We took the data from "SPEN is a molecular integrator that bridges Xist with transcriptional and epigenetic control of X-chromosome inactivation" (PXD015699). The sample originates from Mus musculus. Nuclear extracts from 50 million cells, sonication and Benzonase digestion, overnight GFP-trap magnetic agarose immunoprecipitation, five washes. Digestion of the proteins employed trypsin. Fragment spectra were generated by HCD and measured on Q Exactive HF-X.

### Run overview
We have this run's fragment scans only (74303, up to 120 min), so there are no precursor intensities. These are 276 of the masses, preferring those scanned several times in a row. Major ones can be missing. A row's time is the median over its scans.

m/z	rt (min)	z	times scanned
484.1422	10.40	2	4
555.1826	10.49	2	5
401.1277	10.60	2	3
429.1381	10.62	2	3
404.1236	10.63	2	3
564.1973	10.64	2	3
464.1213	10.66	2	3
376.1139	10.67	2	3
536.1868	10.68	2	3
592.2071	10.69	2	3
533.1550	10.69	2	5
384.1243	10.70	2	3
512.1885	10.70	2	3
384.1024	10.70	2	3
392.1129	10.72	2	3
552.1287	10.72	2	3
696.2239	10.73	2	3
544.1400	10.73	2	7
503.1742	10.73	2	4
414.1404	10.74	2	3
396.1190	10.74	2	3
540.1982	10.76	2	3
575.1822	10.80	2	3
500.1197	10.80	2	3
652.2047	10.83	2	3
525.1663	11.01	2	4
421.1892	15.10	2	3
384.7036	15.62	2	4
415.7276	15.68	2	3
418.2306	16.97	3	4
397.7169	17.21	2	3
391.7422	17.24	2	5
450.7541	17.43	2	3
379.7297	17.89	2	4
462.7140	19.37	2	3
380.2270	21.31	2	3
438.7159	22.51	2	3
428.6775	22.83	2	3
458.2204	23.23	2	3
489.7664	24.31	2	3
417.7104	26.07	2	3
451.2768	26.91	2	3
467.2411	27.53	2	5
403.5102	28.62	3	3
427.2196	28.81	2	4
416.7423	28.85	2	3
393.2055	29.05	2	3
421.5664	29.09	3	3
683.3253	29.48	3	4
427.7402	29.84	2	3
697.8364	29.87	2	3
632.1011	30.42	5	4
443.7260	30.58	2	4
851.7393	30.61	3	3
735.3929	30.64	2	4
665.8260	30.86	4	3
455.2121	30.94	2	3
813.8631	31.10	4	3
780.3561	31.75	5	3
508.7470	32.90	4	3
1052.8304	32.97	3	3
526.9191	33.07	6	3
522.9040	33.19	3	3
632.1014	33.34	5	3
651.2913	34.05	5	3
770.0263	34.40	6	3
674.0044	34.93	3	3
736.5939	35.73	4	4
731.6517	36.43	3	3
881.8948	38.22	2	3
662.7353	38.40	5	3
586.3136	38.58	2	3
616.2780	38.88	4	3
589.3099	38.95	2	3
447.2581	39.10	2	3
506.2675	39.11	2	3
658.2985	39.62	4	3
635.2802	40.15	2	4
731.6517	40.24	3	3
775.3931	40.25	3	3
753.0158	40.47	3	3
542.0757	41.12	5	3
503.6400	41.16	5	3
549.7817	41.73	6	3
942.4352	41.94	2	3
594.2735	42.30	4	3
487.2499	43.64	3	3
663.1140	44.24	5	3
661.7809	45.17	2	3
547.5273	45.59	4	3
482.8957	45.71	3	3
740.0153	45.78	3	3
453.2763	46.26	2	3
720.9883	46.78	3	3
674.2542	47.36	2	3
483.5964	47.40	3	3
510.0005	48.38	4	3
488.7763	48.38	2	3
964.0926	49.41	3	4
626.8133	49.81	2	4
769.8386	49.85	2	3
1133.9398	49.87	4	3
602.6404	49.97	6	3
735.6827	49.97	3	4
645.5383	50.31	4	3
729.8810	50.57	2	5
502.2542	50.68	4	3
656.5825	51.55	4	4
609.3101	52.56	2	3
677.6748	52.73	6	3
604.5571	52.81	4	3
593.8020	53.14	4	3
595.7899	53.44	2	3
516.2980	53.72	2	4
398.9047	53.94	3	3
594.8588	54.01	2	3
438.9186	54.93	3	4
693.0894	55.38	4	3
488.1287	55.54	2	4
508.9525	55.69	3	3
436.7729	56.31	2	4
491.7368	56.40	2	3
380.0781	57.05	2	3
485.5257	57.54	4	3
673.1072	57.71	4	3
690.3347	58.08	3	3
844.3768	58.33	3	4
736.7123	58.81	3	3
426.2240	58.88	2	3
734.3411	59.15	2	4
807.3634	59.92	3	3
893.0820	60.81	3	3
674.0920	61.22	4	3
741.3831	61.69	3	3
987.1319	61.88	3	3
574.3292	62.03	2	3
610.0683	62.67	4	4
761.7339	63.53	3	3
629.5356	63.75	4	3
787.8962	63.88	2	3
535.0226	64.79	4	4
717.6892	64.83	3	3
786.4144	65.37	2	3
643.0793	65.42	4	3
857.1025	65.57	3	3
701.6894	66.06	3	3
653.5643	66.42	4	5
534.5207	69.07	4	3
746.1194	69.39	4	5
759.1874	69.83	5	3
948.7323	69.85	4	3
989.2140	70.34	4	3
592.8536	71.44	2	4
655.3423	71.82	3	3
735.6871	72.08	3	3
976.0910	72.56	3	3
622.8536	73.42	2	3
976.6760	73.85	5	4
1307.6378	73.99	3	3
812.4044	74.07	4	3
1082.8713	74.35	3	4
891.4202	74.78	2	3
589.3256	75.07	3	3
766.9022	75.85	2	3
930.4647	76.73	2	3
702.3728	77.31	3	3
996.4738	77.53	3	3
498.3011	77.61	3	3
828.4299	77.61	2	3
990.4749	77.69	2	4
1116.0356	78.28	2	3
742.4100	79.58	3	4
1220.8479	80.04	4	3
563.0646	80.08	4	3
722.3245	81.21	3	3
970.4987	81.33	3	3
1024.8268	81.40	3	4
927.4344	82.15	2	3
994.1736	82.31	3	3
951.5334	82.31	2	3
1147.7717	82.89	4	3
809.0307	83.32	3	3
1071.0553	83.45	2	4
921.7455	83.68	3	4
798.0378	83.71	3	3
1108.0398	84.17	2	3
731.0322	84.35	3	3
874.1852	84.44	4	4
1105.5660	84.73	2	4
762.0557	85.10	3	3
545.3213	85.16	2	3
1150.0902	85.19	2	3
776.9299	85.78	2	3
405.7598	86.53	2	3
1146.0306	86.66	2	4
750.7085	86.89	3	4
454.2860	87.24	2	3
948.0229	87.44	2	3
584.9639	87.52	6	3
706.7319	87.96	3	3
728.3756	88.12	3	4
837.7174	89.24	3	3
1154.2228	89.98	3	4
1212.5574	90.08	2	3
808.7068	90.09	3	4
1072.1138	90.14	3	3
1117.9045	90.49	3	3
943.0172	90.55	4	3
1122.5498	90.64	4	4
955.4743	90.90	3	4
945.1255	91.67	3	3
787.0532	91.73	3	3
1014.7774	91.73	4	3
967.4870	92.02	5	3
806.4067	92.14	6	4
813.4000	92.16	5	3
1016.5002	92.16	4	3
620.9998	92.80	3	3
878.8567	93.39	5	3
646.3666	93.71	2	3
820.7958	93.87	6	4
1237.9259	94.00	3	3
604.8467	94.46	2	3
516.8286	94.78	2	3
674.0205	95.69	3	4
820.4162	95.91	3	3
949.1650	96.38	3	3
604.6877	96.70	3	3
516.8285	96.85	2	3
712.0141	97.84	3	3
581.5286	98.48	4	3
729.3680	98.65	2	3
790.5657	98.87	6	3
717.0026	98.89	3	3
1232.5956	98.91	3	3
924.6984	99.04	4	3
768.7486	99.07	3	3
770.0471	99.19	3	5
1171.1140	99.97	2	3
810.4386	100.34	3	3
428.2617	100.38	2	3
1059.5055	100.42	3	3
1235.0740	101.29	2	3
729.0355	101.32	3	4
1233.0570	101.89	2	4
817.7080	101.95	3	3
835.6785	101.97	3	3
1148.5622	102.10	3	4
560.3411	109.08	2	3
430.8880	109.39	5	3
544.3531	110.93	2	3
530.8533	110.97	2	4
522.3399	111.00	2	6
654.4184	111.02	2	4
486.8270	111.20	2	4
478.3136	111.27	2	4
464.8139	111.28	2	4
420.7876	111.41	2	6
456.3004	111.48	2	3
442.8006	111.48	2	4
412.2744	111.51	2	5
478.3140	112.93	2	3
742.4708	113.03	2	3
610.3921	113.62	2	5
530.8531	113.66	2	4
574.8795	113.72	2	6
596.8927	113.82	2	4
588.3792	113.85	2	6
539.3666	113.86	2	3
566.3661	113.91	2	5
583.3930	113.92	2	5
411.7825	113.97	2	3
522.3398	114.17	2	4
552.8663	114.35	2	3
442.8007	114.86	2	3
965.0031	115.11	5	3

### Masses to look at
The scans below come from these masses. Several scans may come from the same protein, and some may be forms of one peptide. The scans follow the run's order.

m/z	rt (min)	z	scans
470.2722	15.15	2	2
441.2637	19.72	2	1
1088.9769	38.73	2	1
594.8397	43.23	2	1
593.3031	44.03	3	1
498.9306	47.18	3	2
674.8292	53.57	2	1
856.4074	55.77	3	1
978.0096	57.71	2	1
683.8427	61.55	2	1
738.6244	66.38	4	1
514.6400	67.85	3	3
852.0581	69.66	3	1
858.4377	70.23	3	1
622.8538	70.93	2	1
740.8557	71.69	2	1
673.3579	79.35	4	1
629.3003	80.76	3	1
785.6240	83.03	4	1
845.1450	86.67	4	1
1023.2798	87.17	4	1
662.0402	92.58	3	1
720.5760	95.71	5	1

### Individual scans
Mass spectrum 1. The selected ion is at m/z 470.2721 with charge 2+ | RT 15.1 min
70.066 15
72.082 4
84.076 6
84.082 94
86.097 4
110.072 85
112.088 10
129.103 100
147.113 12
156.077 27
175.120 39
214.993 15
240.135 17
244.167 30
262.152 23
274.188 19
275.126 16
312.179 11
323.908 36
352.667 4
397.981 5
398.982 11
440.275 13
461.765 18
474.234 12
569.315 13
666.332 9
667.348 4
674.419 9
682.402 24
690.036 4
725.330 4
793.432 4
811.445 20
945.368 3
Explained peaks:
m/z 84.082: imm K-NH3
m/z 86.097: imm L/I
m/z 110.072: imm H
m/z 112.088: imm R-NH3
m/z 175.120: y1+
m/z 240.135: b2-H2O+
m/z 312.179: y2+
m/z 440.275: y3+
m/z 461.765: prec-NH3++
m/z 569.315: y4+
m/z 682.402: y5+
m/z 793.432: y6-H2O+
m/z 811.445: y6+
Proposed peptide: KELEKHR, probability 99%
Source protein: Protein FAM133B (Fam133b, Q9CVI2)

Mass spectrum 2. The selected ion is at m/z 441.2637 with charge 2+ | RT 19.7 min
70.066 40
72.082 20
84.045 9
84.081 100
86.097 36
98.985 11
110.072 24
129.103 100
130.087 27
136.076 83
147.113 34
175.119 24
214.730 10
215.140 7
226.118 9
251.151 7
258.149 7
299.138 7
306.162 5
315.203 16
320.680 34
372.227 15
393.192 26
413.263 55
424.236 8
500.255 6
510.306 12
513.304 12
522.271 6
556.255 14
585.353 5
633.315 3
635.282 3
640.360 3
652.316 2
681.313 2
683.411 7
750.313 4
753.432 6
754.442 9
Explained peaks:
m/z 70.066: imm P
m/z 84.045: imm Q-NH3
m/z 84.081: imm K-NH3
m/z 86.097: imm L/I
m/z 129.103: y1-H2O+
m/z 130.087: y1-NH3+
m/z 147.113: y1+
m/z 226.118: b3-NH3+
m/z 258.149: y2-NH3+
m/z 372.227: y3+
m/z 510.306: b6+
m/z 753.432: y8+
Proposed peptide: KGGPGLPQK, probability 90%
Source protein: DNA topoisomerase 2-binding protein 1 (Topbp1, Q6ZQF0)

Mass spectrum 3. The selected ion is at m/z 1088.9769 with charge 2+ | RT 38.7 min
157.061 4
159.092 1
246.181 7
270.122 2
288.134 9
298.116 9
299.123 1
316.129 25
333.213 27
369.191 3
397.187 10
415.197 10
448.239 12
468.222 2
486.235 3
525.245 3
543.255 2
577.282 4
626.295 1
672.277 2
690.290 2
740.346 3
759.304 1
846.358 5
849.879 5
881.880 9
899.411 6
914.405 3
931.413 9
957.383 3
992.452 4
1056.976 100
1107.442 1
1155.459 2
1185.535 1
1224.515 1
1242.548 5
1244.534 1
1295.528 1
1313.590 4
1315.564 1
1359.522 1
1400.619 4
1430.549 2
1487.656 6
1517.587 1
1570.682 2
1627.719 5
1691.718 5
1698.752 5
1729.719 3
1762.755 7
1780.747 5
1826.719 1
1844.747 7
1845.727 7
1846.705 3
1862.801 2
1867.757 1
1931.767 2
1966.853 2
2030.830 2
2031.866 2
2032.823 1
Explained peaks:
m/z 246.181: y2+
m/z 846.358: y8-H2O+
m/z 931.413: b9+
m/z 957.383: b19-H2O++
m/z 1313.590: b13+
m/z 1931.767: b19+
m/z 2030.830: b20+
Proposed peptide: VMSSSNPDLTGSHCAADEEVK, probability 60%; else another sequence or form, probability 40%
Source protein: Dedicator of cytokinesis protein 8 (Dock8, Q8C147), if the peptide is right

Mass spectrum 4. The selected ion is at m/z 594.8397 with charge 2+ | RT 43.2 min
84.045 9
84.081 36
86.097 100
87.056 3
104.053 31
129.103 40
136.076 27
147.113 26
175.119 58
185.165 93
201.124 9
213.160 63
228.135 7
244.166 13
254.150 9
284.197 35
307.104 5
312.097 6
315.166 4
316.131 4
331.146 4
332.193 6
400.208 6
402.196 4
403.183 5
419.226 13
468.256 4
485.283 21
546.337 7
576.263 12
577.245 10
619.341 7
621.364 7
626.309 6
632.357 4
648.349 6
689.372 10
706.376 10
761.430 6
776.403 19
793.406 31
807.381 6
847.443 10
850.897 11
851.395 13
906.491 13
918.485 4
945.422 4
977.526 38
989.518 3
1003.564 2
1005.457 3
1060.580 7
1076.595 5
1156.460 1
Explained peaks:
m/z 84.045: imm E-H2O
m/z 84.081: imm K-NH3
m/z 86.097: imm L/I
m/z 175.119: y1+
m/z 315.166: b3+
m/z 648.349: y5+
m/z 761.430: y6+
m/z 1003.564: y8+
m/z 1060.580: y9+
Proposed peptide: KGEIIVSWTR, probability 99%
Source protein: CASP8-associated protein 2 (Casp8ap2, Q9WUF3)

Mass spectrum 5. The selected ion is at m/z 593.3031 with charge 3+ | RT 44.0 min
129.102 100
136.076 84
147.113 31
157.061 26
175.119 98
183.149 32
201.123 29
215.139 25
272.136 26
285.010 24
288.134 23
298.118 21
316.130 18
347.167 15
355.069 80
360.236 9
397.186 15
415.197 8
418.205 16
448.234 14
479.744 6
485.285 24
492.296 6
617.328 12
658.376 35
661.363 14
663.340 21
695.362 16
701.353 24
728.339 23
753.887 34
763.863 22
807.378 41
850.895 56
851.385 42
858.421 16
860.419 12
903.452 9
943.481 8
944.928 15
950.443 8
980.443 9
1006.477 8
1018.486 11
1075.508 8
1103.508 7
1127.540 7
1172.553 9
Explained peaks:
m/z 136.076: imm Y
m/z 175.119: y1+
m/z 272.136: b2+
m/z 448.234: y4+
m/z 658.376: y6+
m/z 695.362: b6-NH3+
m/z 701.353: b12++
m/z 753.887: y13++
m/z 858.421: b7-NH3+
m/z 903.452: y8+
m/z 1006.477: b8+
m/z 1103.508: b9-NH3+
Proposed peptide: RDNRVAYMNPIAMAR, probability 99%
Source protein: Protein FAM133B (Fam133b, Q9CVI2)

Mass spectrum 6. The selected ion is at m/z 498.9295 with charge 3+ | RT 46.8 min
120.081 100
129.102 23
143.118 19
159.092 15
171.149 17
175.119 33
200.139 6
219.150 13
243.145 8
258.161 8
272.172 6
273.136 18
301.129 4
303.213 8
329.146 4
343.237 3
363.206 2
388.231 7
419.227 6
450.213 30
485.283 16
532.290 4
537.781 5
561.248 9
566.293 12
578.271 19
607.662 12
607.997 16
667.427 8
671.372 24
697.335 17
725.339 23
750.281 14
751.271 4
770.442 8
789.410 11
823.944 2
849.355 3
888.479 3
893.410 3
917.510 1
Explained peaks:
m/z 120.081: imm F
m/z 175.119: y1+
m/z 329.146: int. VND
m/z 343.237: b3+
m/z 450.213: y4+
m/z 561.248: y5-NH3+
m/z 578.271: y5+
m/z 671.372: b6+
m/z 725.339: y6+
m/z 770.442: b7+
m/z 917.510: b8+
Proposed peptide: KTIVNDVFQGSMR, probability 99%
Source protein: Ubiquitin carboxyl-terminal hydrolase 39 (Usp39, Q3TIX9)

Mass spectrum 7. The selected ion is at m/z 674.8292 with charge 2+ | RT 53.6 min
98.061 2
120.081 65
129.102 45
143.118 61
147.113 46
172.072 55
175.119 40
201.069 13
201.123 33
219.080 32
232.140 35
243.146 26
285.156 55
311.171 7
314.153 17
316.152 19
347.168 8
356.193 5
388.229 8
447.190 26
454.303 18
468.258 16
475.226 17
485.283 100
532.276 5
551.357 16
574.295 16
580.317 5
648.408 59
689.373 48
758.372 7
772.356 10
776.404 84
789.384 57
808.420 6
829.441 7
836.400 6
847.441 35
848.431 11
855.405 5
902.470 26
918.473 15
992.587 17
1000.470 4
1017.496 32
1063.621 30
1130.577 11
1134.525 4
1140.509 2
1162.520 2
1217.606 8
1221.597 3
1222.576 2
Explained peaks:
m/z 175.119: y1+
m/z 201.069: b2-H2O+
m/z 219.080: b2+
m/z 232.140: y2+
m/z 314.153: b3-H2O+
m/z 316.152: int. SLD
m/z 347.168: y3+
m/z 447.190: b4+
m/z 475.226: y4+
m/z 574.295: y5+
m/z 772.356: y7-NH3+
m/z 789.384: y7+
m/z 902.470: y8+
m/z 1000.470: y9-NH3+
m/z 1017.496: y9+
m/z 1130.577: y10+
m/z 1217.606: y11+
Proposed peptide: MSLDINTVQDGR, probability 99%
Source protein: DNA topoisomerase 2-binding protein 1 (Topbp1, Q6ZQF0)

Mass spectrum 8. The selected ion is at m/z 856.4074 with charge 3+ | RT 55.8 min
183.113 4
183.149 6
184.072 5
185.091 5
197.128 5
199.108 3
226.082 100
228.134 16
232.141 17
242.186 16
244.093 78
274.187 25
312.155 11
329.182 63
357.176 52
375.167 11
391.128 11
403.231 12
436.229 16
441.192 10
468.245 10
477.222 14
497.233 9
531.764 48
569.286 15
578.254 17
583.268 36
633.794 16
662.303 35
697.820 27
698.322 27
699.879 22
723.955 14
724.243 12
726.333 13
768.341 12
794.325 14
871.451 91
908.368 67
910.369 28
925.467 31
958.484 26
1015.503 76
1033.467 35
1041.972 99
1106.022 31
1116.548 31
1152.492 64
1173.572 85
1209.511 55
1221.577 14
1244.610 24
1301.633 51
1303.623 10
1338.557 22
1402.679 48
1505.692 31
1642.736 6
Explained peaks:
m/z 185.091: int. SP
m/z 226.082: b2-H2O+
m/z 228.134: int. NL
m/z 242.186: int. LK
m/z 244.093: b2+
m/z 274.187: y2+
m/z 312.155: int. PDV
m/z 329.182: a3+
m/z 357.176: b3+
m/z 403.231: y3+
m/z 436.229: y7++
m/z 468.245: b4-NH3+
m/z 531.764: b9++
m/z 578.254: int. PDVEH
m/z 583.268: b10++
m/z 633.794: b11++
m/z 662.303: b12++
m/z 697.820: b13++
m/z 698.322: b13++ 13C
m/z 726.333: b14++
m/z 768.341: b15-NH3++
m/z 871.451: y7+
m/z 925.467: b8+
m/z 958.484: y8+
m/z 1015.503: y9+
m/z 1033.467: y20-NH3++
m/z 1041.972: y20++
m/z 1106.022: y21++
m/z 1116.548: y10+
m/z 1173.572: y11+
m/z 1244.610: y12+
m/z 1301.633: y13+
m/z 1402.679: y14+
m/z 1505.692: y15+
m/z 1642.736: y16+
Proposed peptide: [Acetyl]-SNLKPDVEHCTGAGTGSPLEEEVR, probability 99%
Source protein: RNA-binding protein with multiple splicing 2 (Rbpms2, Q8VC52)

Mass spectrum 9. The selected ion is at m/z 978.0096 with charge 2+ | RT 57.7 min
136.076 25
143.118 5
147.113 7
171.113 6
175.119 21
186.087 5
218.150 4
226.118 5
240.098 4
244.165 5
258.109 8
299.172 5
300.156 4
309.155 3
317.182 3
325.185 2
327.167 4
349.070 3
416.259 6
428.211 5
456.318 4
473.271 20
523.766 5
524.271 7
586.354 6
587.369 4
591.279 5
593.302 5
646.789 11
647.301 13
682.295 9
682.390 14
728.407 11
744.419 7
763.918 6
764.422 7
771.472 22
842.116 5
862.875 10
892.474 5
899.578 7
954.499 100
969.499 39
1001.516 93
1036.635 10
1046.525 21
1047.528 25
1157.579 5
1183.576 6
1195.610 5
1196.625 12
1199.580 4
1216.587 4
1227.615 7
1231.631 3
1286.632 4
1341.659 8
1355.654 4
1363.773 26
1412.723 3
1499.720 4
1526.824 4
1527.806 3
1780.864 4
Explained peaks:
m/z 143.118: int. GI-CO
m/z 171.113: int. GI
m/z 175.119: y1+
m/z 186.087: b2+
m/z 226.118: int. PQ
m/z 299.172: b3+
m/z 309.155: int. PQT-H2O
m/z 327.167: int. PQT
m/z 728.407: y6+
m/z 954.499: y8+
m/z 969.499: prec-NH3++
m/z 1001.516: b9+
m/z 1199.580: y10-NH3+
m/z 1216.587: y10+
m/z 1227.615: b11+
m/z 1341.659: b12+
m/z 1355.654: y11-NH3+
Proposed peptide: NALNGIRFDPENPQTLR, probability 90%
Source protein: RNA-binding protein with multiple splicing 2 (Rbpms2, Q8VC52)

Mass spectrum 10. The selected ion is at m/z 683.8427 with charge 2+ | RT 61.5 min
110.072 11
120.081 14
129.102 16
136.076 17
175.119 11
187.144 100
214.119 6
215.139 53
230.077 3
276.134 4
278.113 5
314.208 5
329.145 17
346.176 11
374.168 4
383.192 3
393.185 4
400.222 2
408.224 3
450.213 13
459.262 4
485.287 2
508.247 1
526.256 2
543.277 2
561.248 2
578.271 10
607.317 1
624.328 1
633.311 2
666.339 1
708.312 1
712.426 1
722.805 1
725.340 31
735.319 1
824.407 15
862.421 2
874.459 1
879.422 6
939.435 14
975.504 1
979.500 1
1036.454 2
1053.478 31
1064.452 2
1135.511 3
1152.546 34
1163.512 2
Compared with scan 6, the neutral mass is about 128.10 Da lighter. Shared peaks include that scan's y1+, y4+, y5+ and y6+. Shifted by that mass: scan 6's b3+ to 215.139 (b2+ here), b6+ to 543.277 (b5+ here).
Explained peaks:
m/z 120.081: imm F
m/z 175.119: y1+
m/z 187.144: a2+
m/z 214.119: int. VN
m/z 215.139: b2+
m/z 230.077: int. ND
m/z 276.134: int. FQ
m/z 314.208: b3+
m/z 329.145: int. VND
m/z 450.213: y4+
m/z 526.256: b5-NH3+
m/z 543.277: b5+
m/z 561.248: y5-NH3+
m/z 578.271: y5+
m/z 708.312: y6-NH3+
m/z 725.340: y6+
m/z 824.407: y7+
m/z 939.435: y8+
m/z 1036.454: y9-NH3+
m/z 1053.478: y9+
m/z 1135.511: y10-NH3+
m/z 1152.546: y10+
Proposed peptide: TIVNDVFQGSMR, probability 99%
Source protein: Ubiquitin carboxyl-terminal hydrolase 39 (Usp39, Q3TIX9)

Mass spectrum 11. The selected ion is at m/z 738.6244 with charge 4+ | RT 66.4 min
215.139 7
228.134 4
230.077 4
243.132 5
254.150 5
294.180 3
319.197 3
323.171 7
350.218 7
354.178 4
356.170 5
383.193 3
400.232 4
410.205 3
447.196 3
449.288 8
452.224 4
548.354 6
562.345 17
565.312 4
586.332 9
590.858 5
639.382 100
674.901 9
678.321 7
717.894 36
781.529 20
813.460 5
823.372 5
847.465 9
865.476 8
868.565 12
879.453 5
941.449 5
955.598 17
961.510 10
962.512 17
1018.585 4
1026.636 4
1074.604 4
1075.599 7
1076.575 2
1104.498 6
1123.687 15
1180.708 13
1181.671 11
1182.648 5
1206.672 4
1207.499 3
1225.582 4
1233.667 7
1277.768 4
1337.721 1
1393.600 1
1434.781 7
Explained peaks:
m/z 319.197: y3+
m/z 350.218: b3+
m/z 449.288: b4+
m/z 548.354: b5+
m/z 717.894: y13++
m/z 847.465: b8-H2O+
m/z 865.476: b8+
m/z 1018.585: y9+
m/z 1225.582: b11+
m/z 1337.721: y12+
m/z 1434.781: y13+
Proposed peptide: VIHVVTSEMDNYEPGVYTEKVLEATK, probability 90%
Source protein: Catenin alpha-1 (Ctnna1, P26231)
Probably co-isolated: AGAPGPASSPALLVLR [z=2] - b5+ 354.178, y7+ 781.529, y8+ 868.565, y9+ 955.598, y10+ 1026.636, y11+ 1123.687, y12+ 1180.708

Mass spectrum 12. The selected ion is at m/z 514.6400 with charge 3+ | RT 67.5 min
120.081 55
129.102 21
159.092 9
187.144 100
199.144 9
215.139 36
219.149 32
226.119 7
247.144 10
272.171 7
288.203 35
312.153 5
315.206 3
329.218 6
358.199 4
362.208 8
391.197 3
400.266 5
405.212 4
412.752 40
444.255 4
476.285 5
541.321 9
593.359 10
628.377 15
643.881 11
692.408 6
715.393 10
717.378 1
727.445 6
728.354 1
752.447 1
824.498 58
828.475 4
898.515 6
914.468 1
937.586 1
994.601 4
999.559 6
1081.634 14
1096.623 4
Explained peaks:
m/z 120.081: imm F
m/z 187.144: a2+
m/z 215.139: b2+
m/z 219.149: int. FV-CO
m/z 247.144: int. FV
m/z 272.171: y2+
m/z 312.153: int. PVD
m/z 362.208: b3+
m/z 391.197: int. FVSG
m/z 400.266: y3+
m/z 412.752: y7++
m/z 541.321: y10++
m/z 628.377: y5+
m/z 727.445: y6+
m/z 824.498: y7+
m/z 937.586: y8+
m/z 994.601: y9+
m/z 1081.634: y10+
Proposed peptide: TLFVSGLPVDIKPR, probability 99%
Source protein: RNA-binding protein with multiple splicing 2 (Rbpms2, Q8VC52)

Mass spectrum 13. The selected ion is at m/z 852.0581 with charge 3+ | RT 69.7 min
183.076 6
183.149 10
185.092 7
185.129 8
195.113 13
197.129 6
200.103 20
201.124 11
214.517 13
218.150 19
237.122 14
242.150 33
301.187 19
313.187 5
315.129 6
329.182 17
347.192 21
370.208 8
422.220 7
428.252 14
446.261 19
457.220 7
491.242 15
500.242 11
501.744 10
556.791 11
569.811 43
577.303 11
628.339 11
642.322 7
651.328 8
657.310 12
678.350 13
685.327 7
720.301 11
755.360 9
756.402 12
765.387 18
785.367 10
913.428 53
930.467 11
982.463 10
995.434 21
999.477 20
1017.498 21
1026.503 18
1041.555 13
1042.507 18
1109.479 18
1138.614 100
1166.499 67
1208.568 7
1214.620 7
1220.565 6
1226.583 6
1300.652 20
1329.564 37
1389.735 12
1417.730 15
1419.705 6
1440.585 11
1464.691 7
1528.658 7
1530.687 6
Explained peaks:
m/z 185.129: int. LA
m/z 200.103: int. QA
m/z 201.124: y2-NH3+
m/z 218.150: y2+
m/z 242.150: b2+
m/z 313.187: int. LAQ
m/z 315.129: int. QAD
m/z 329.182: y3-H2O+
m/z 347.192: y3+
m/z 370.208: b3+
m/z 428.252: y4-H2O+
m/z 446.261: y4+
m/z 577.303: y5+
m/z 678.350: y6+
m/z 765.387: y7+
m/z 913.428: b8+
m/z 995.434: y9+
m/z 1026.503: b9+
m/z 1109.479: y10+
m/z 1166.499: y11+
m/z 1208.568: b11-NH3+
m/z 1329.564: y12+
m/z 1440.585: y13-NH3+
m/z 1528.658: y14+
Proposed peptide: LQQADEDLLAQYGNDDSTMVEAK, probability 99%
Source protein: DNA topoisomerase 2-binding protein 1 (Topbp1, Q6ZQF0)

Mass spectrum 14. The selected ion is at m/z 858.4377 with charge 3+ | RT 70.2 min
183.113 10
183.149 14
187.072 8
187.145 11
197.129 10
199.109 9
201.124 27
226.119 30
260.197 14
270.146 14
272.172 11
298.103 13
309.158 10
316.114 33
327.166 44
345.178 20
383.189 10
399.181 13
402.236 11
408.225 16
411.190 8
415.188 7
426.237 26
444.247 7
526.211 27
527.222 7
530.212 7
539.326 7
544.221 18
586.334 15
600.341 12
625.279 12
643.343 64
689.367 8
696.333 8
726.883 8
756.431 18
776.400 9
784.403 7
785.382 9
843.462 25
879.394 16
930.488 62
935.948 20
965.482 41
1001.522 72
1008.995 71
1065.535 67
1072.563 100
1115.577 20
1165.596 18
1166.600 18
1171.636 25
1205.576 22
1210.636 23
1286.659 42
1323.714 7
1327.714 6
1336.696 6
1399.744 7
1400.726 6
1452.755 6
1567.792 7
Explained peaks:
m/z 226.119: b3-H2O+
m/z 260.197: y2+
m/z 298.103: int. ADE-H2O
m/z 316.114: int. ADE
m/z 327.166: b4-H2O+
m/z 345.178: b4+
m/z 426.237: b5-H2O+
m/z 444.247: b5+
m/z 539.326: b6-H2O+
m/z 600.341: y5+
m/z 726.883: y12++
m/z 756.431: y6+
m/z 784.403: y13++
m/z 965.482: y17++
m/z 1008.995: y18++
m/z 1065.535: y19++
m/z 1165.596: y21++
m/z 1205.576: b23-NH3++
m/z 1210.636: y10+
m/z 1323.714: y11+
m/z 1452.755: y12+
m/z 1567.792: y13+
Proposed peptide: GSVTVLSGYAADEITHCIRPQDIK, probability 99%
Source protein: RNA demethylase ALKBH5 (Alkbh5, Q3TSG4)

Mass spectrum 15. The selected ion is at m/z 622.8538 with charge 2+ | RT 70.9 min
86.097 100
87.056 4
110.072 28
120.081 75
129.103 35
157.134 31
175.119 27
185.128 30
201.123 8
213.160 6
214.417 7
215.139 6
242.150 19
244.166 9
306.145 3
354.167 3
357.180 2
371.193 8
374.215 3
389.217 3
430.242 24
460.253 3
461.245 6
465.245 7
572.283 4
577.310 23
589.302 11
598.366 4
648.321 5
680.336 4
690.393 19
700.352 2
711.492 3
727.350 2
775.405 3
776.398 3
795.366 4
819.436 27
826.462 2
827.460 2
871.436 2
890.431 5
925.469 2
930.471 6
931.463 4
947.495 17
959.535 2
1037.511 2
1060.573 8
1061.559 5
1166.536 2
Explained peaks:
m/z 86.097: imm L/I
m/z 120.081: imm F
m/z 157.134: a2+
m/z 175.119: y1+
m/z 185.128: b2+
m/z 242.150: int. LQ
m/z 371.193: int. LQE
m/z 430.242: y4+
m/z 465.245: y8-H2O++
m/z 577.310: y5+
m/z 690.393: y6+
m/z 819.436: y7+
m/z 930.471: y8-NH3+
m/z 947.495: y8+
m/z 1060.573: y9+
Proposed peptide: AILQEIFPSAR, probability 99%
Source protein: Zinc finger SWIM domain-containing protein 3 (Zswim3, Q8CFL8)

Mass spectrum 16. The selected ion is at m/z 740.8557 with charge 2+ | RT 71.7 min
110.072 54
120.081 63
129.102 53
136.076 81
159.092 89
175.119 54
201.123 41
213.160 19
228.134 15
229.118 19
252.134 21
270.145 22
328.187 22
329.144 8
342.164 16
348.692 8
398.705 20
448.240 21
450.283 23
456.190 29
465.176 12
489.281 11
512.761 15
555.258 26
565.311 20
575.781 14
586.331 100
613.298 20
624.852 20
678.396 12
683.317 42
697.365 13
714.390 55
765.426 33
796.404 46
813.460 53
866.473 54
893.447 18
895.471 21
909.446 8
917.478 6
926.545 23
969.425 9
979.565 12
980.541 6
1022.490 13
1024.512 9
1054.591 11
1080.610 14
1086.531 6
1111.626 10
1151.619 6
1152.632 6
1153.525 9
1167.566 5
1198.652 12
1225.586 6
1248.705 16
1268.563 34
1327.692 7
Explained peaks:
m/z 120.081: imm F
m/z 175.119: y1+
m/z 213.160: b2+
m/z 328.187: b3+
m/z 893.447: y7+
m/z 1022.490: y8+
m/z 1153.525: y9+
m/z 1268.563: y10+
Proposed peptide: VIDMESLQNEFR, probability 65%; else another sequence or form, probability 35%
Source protein: Centromere-associated protein E (Cenpe, Q6RT24), if the peptide is right

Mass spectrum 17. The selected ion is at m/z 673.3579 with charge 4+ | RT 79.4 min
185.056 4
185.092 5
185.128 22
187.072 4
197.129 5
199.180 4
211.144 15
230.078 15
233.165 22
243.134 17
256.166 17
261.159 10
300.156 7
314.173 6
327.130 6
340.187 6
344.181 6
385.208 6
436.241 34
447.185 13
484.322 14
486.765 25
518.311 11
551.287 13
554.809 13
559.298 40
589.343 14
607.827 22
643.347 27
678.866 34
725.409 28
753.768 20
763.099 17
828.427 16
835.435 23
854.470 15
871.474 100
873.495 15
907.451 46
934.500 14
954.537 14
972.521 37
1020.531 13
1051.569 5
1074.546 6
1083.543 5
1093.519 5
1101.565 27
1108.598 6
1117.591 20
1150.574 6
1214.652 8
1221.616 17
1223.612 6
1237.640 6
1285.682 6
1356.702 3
Explained peaks:
m/z 185.092: int. PS
m/z 185.128: int. AL
m/z 187.072: int. DA
m/z 233.165: a2+
m/z 243.134: int. LE
m/z 256.166: int. ALA
m/z 261.159: b2+
m/z 300.156: int. DAL
m/z 314.173: int. ALE
m/z 344.181: int. LET
m/z 385.208: int. AALE
m/z 436.241: y8++
m/z 447.185: int. PSFD
m/z 486.765: y9++
m/z 551.287: y10++
m/z 589.343: y5+
m/z 607.827: y11++
m/z 643.347: y12++
m/z 678.866: y13++
m/z 835.435: b7+
m/z 871.474: y8+
m/z 934.500: b8+
m/z 972.521: y9+
m/z 1101.565: y10+
m/z 1150.574: b10+
m/z 1214.652: y11+
m/z 1221.616: b11+
m/z 1285.682: y12+
Proposed peptide: LFKPSFDVTDALAALETPNAASQKR, probability 99%
Source protein: DNA topoisomerase 2-binding protein 1 (Topbp1, Q6ZQF0)

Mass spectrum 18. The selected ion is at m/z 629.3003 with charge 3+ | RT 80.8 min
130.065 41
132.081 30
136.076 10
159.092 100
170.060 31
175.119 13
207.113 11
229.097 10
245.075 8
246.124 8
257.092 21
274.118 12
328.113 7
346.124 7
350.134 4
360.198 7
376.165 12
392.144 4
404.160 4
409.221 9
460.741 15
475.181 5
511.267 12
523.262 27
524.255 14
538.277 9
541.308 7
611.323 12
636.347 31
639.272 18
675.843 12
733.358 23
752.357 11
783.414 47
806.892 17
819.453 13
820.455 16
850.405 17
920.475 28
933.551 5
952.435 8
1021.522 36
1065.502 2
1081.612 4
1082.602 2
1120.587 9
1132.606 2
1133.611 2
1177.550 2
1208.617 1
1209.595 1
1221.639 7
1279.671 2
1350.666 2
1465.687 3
Explained peaks:
m/z 136.076: imm Y
m/z 159.092: imm W
m/z 175.119: y1+
m/z 245.075: int. DE
m/z 246.124: a2+
m/z 274.118: b2+
m/z 328.113: int. DET-H2O
m/z 346.124: int. DET
m/z 350.134: int. SFD
m/z 360.198: y3+
m/z 392.144: int. FDE
m/z 460.741: y7++
m/z 511.267: y8++
m/z 523.262: y4+
m/z 611.323: y10++
m/z 636.347: y5+
m/z 675.843: y11++
m/z 733.358: y12++
m/z 783.414: y6+
m/z 806.892: y13++
m/z 850.405: y14++
m/z 920.475: y7+
m/z 1021.522: y8+
m/z 1120.587: y9+
m/z 1221.639: y10+
Proposed peptide: WSFDETVTHFIYQGR, probability 99%
Source protein: DNA topoisomerase 2-binding protein 1 (Topbp1, Q6ZQF0)
Probably co-isolated: FGPHVPALLEAIDDAYR [z=3] - y3+ 409.221, b5+ 538.277, y5+ 639.272, y6+ 752.357, b8+ 819.453, y8+ 952.435

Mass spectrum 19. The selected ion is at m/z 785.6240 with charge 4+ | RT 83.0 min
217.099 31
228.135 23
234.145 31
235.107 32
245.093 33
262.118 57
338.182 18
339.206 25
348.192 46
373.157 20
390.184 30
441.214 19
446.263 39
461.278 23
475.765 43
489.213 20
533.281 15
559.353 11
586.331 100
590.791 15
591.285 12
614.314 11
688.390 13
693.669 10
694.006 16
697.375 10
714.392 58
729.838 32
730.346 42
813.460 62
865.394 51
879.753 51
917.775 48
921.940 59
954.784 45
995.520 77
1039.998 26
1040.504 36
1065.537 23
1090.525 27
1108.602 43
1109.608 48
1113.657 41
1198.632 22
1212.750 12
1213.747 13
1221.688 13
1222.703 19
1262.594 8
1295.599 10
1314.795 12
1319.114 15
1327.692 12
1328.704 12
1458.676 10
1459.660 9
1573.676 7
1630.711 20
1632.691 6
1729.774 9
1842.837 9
Explained peaks:
m/z 234.145: y2+
m/z 245.093: b2-NH3+
m/z 262.118: b2+
m/z 338.182: int. VTH
m/z 373.157: b3-NH3+
m/z 390.184: b3+
m/z 475.765: y7++
m/z 533.281: y8++
m/z 590.791: y9++
m/z 693.669: y17+++
m/z 694.006: y17+++ 13C
m/z 729.838: y11++
m/z 730.346: y11++ 13C
m/z 865.394: y14++
m/z 879.753: y22+++
m/z 921.940: y15++
m/z 1039.998: y17++
m/z 1040.504: y17++ 13C
m/z 1065.537: y8+
m/z 1090.525: y18++
m/z 1295.599: y10+
m/z 1319.114: y22++
m/z 1458.676: y11+
m/z 1573.676: y12+
m/z 1630.711: y13+
m/z 1729.774: y14+
Proposed peptide: FNQLNEDVTHVIVGDYDDDVRQFWSK, probability 99%
Source protein: DNA topoisomerase 2-binding protein 1 (Topbp1, Q6ZQF0)

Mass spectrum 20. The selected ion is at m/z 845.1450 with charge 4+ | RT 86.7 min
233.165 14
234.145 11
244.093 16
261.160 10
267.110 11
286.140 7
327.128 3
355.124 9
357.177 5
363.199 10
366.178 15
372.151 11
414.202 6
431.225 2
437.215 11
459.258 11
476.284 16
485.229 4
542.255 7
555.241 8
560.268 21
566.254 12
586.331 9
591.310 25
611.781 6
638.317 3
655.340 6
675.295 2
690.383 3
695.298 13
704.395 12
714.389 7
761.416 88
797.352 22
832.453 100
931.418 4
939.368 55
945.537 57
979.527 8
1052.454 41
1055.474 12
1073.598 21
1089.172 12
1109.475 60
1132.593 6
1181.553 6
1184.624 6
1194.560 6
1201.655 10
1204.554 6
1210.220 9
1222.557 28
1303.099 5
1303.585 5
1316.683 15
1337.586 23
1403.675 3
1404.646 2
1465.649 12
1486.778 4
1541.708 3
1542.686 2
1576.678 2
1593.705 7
Explained peaks: none made
Proposed peptide: unassigned

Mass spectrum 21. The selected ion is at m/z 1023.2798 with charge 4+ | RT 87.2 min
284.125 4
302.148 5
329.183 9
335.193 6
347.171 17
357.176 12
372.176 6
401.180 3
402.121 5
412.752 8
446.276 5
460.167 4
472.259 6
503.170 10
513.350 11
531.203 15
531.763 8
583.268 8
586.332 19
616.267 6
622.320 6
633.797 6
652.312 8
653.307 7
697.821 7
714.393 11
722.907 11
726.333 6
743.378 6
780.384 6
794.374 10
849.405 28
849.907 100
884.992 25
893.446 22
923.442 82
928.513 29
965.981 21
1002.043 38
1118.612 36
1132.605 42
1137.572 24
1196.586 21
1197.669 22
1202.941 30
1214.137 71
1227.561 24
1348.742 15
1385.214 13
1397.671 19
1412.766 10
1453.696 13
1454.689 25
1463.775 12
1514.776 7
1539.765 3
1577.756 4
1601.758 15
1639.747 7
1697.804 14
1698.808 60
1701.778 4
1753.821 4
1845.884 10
Against scan 8, the neutral mass is about 1522.89 Da heavier. Shared peaks include scan 8's b3+, b9++, b10++, b11++, b13++ and b14++. Shifted by that mass, divided by the ion's charge: that scan's y7++ to 1197.669 (y21++ here).
Explained peaks:
m/z 329.183: a3+
m/z 357.176: b3+
m/z 412.752: y7++
m/z 513.350: y4+
m/z 531.763: b9++
m/z 583.268: b10++
m/z 633.797: b11++
m/z 697.821: b13++
m/z 726.333: b14++
m/z 1197.669: y21++
m/z 1348.742: y25++
m/z 1412.766: y27++
m/z 1514.776: y29++
Proposed peptide: [Acetyl]-SNLKPDVEHCTGAGTGSPLEEEVRTLFVSGLPVDIKPR, probability 90%
Source protein: RNA-binding protein with multiple splicing 2 (Rbpms2, Q8VC52)

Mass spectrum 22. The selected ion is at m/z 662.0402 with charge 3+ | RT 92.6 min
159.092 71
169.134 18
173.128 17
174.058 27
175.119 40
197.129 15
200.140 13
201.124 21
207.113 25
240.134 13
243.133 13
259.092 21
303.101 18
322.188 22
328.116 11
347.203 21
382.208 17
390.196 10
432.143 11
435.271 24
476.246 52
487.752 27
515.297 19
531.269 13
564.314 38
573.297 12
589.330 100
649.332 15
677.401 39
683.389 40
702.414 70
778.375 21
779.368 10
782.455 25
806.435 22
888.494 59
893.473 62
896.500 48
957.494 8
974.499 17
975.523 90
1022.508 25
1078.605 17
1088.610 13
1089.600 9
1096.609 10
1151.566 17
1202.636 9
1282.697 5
Explained peaks:
m/z 159.092: imm W
m/z 173.128: int. SL-CO
m/z 175.119: y1+
m/z 201.124: int. SL
m/z 243.133: int. LE
m/z 347.203: y3+
m/z 382.208: int. PAVN
m/z 476.246: y4+
m/z 515.297: b4+
m/z 589.330: y5+
m/z 683.389: b6+
m/z 702.414: y6+
m/z 782.455: b7+
m/z 888.494: y7+
m/z 896.500: b8+
m/z 975.523: y8+
m/z 1078.605: b10-H2O+
m/z 1088.610: y9+
m/z 1096.609: b10+
m/z 1282.697: b11+
Proposed peptide: KWSLPAVNISWLLETAR, probability 99%
Source protein: DNA topoisomerase 2-binding protein 1 (Topbp1, Q6ZQF0)

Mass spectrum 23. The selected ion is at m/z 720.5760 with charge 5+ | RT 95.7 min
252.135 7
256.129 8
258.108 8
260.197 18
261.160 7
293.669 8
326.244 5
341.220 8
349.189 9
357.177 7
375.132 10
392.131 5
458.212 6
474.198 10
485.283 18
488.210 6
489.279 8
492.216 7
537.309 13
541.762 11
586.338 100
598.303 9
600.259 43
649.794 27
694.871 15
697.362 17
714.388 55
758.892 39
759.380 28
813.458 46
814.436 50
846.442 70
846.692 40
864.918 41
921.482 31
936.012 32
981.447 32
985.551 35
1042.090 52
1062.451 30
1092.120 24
Explained peaks:
m/z 260.197: y2+
m/z 326.244: int. IVL
m/z 357.177: int. ENL
m/z 474.198: int. DSRD
m/z 537.309: y9++
m/z 694.871: y11++
m/z 758.892: y12++
m/z 864.918: b16++
m/z 936.012: y15++
m/z 985.551: y16++
m/z 1042.090: y17++
Proposed peptide: AFTDSRDDMALGHVIVLLQQEWPRGENLFLK, probability 90%
Source protein: Integrator complex subunit 10 (Ints10, Q8K2A7)

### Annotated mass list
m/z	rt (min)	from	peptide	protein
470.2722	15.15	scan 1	KELEKHR	Fam133b
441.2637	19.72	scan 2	KGGPGLPQK	Topbp1
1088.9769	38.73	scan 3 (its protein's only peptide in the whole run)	VMSSSNPDLTGSHCAADEEVK (uncertain)	Dock8, if the peptide is right (rests on one peptide)
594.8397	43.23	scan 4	KGEIIVSWTR	Casp8ap2
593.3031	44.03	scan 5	RDNRVAYMNPIAMAR	Fam133b
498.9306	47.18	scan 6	KTIVNDVFQGSMR	Usp39
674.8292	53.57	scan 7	MSLDINTVQDGR	Topbp1
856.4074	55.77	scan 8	[Acetyl]-SNLKPDVEHCTGAGTGSPLEEEVR	Rbpms2
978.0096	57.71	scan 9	NALNGIRFDPENPQTLR	Rbpms2
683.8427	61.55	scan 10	TIVNDVFQGSMR	Usp39
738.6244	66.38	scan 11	VIHVVTSEMDNYEPGVYTEKVLEATK	Ctnna1
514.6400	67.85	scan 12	TLFVSGLPVDIKPR	Rbpms2
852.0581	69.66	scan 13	LQQADEDLLAQYGNDDSTMVEAK	Topbp1
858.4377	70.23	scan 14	GSVTVLSGYAADEITHCIRPQDIK	Alkbh5
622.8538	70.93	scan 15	AILQEIFPSAR	Zswim3
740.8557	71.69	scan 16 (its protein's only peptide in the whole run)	VIDMESLQNEFR (uncertain)	Cenpe, if the peptide is right (rests on one peptide)
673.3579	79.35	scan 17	LFKPSFDVTDALAALETPNAASQKR	Topbp1
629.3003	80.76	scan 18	WSFDETVTHFIYQGR	Topbp1
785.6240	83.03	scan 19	FNQLNEDVTHVIVGDYDDDVRQFWSK	Topbp1
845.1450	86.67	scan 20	unknown	-
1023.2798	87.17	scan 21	[Acetyl]-SNLKPDVEHCTGAGTGSPLEEEVRTLFVSGLPVDIKPR	Rbpms2
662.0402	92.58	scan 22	KWSLPAVNISWLLETAR	Topbp1
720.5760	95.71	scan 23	AFTDSRDDMALGHVIVLLQQEWPRGENLFLK	Ints10

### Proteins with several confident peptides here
- Scans 1 and 5: 2 peptides of Protein FAM133B (Fam133b, Q9CVI2). These scans cover residues 4-18 and 71-77 of its 245 residues.
- Scans 2, 7, 13, 17, 18, 19 and 22: 7 peptides of DNA topoisomerase 2-binding protein 1 (Topbp1, Q6ZQF0). These scans cover residues 388-413, 481-503, 713-729, 835-859, 938-952, 999-1010 and 1492-1500 of its 1515 residues.
- Scans 6 and 10: 2 peptides of Ubiquitin carboxyl-terminal hydrolase 39 (Usp39, Q3TIX9). These scans cover residues 341-353 of its 564 residues.
- Scans 8, 9, 12 and 21: 4 peptides of RNA-binding protein with multiple splicing 2 (Rbpms2, Q8VC52). These scans cover residues 2-39 and 80-96 of its 206 residues.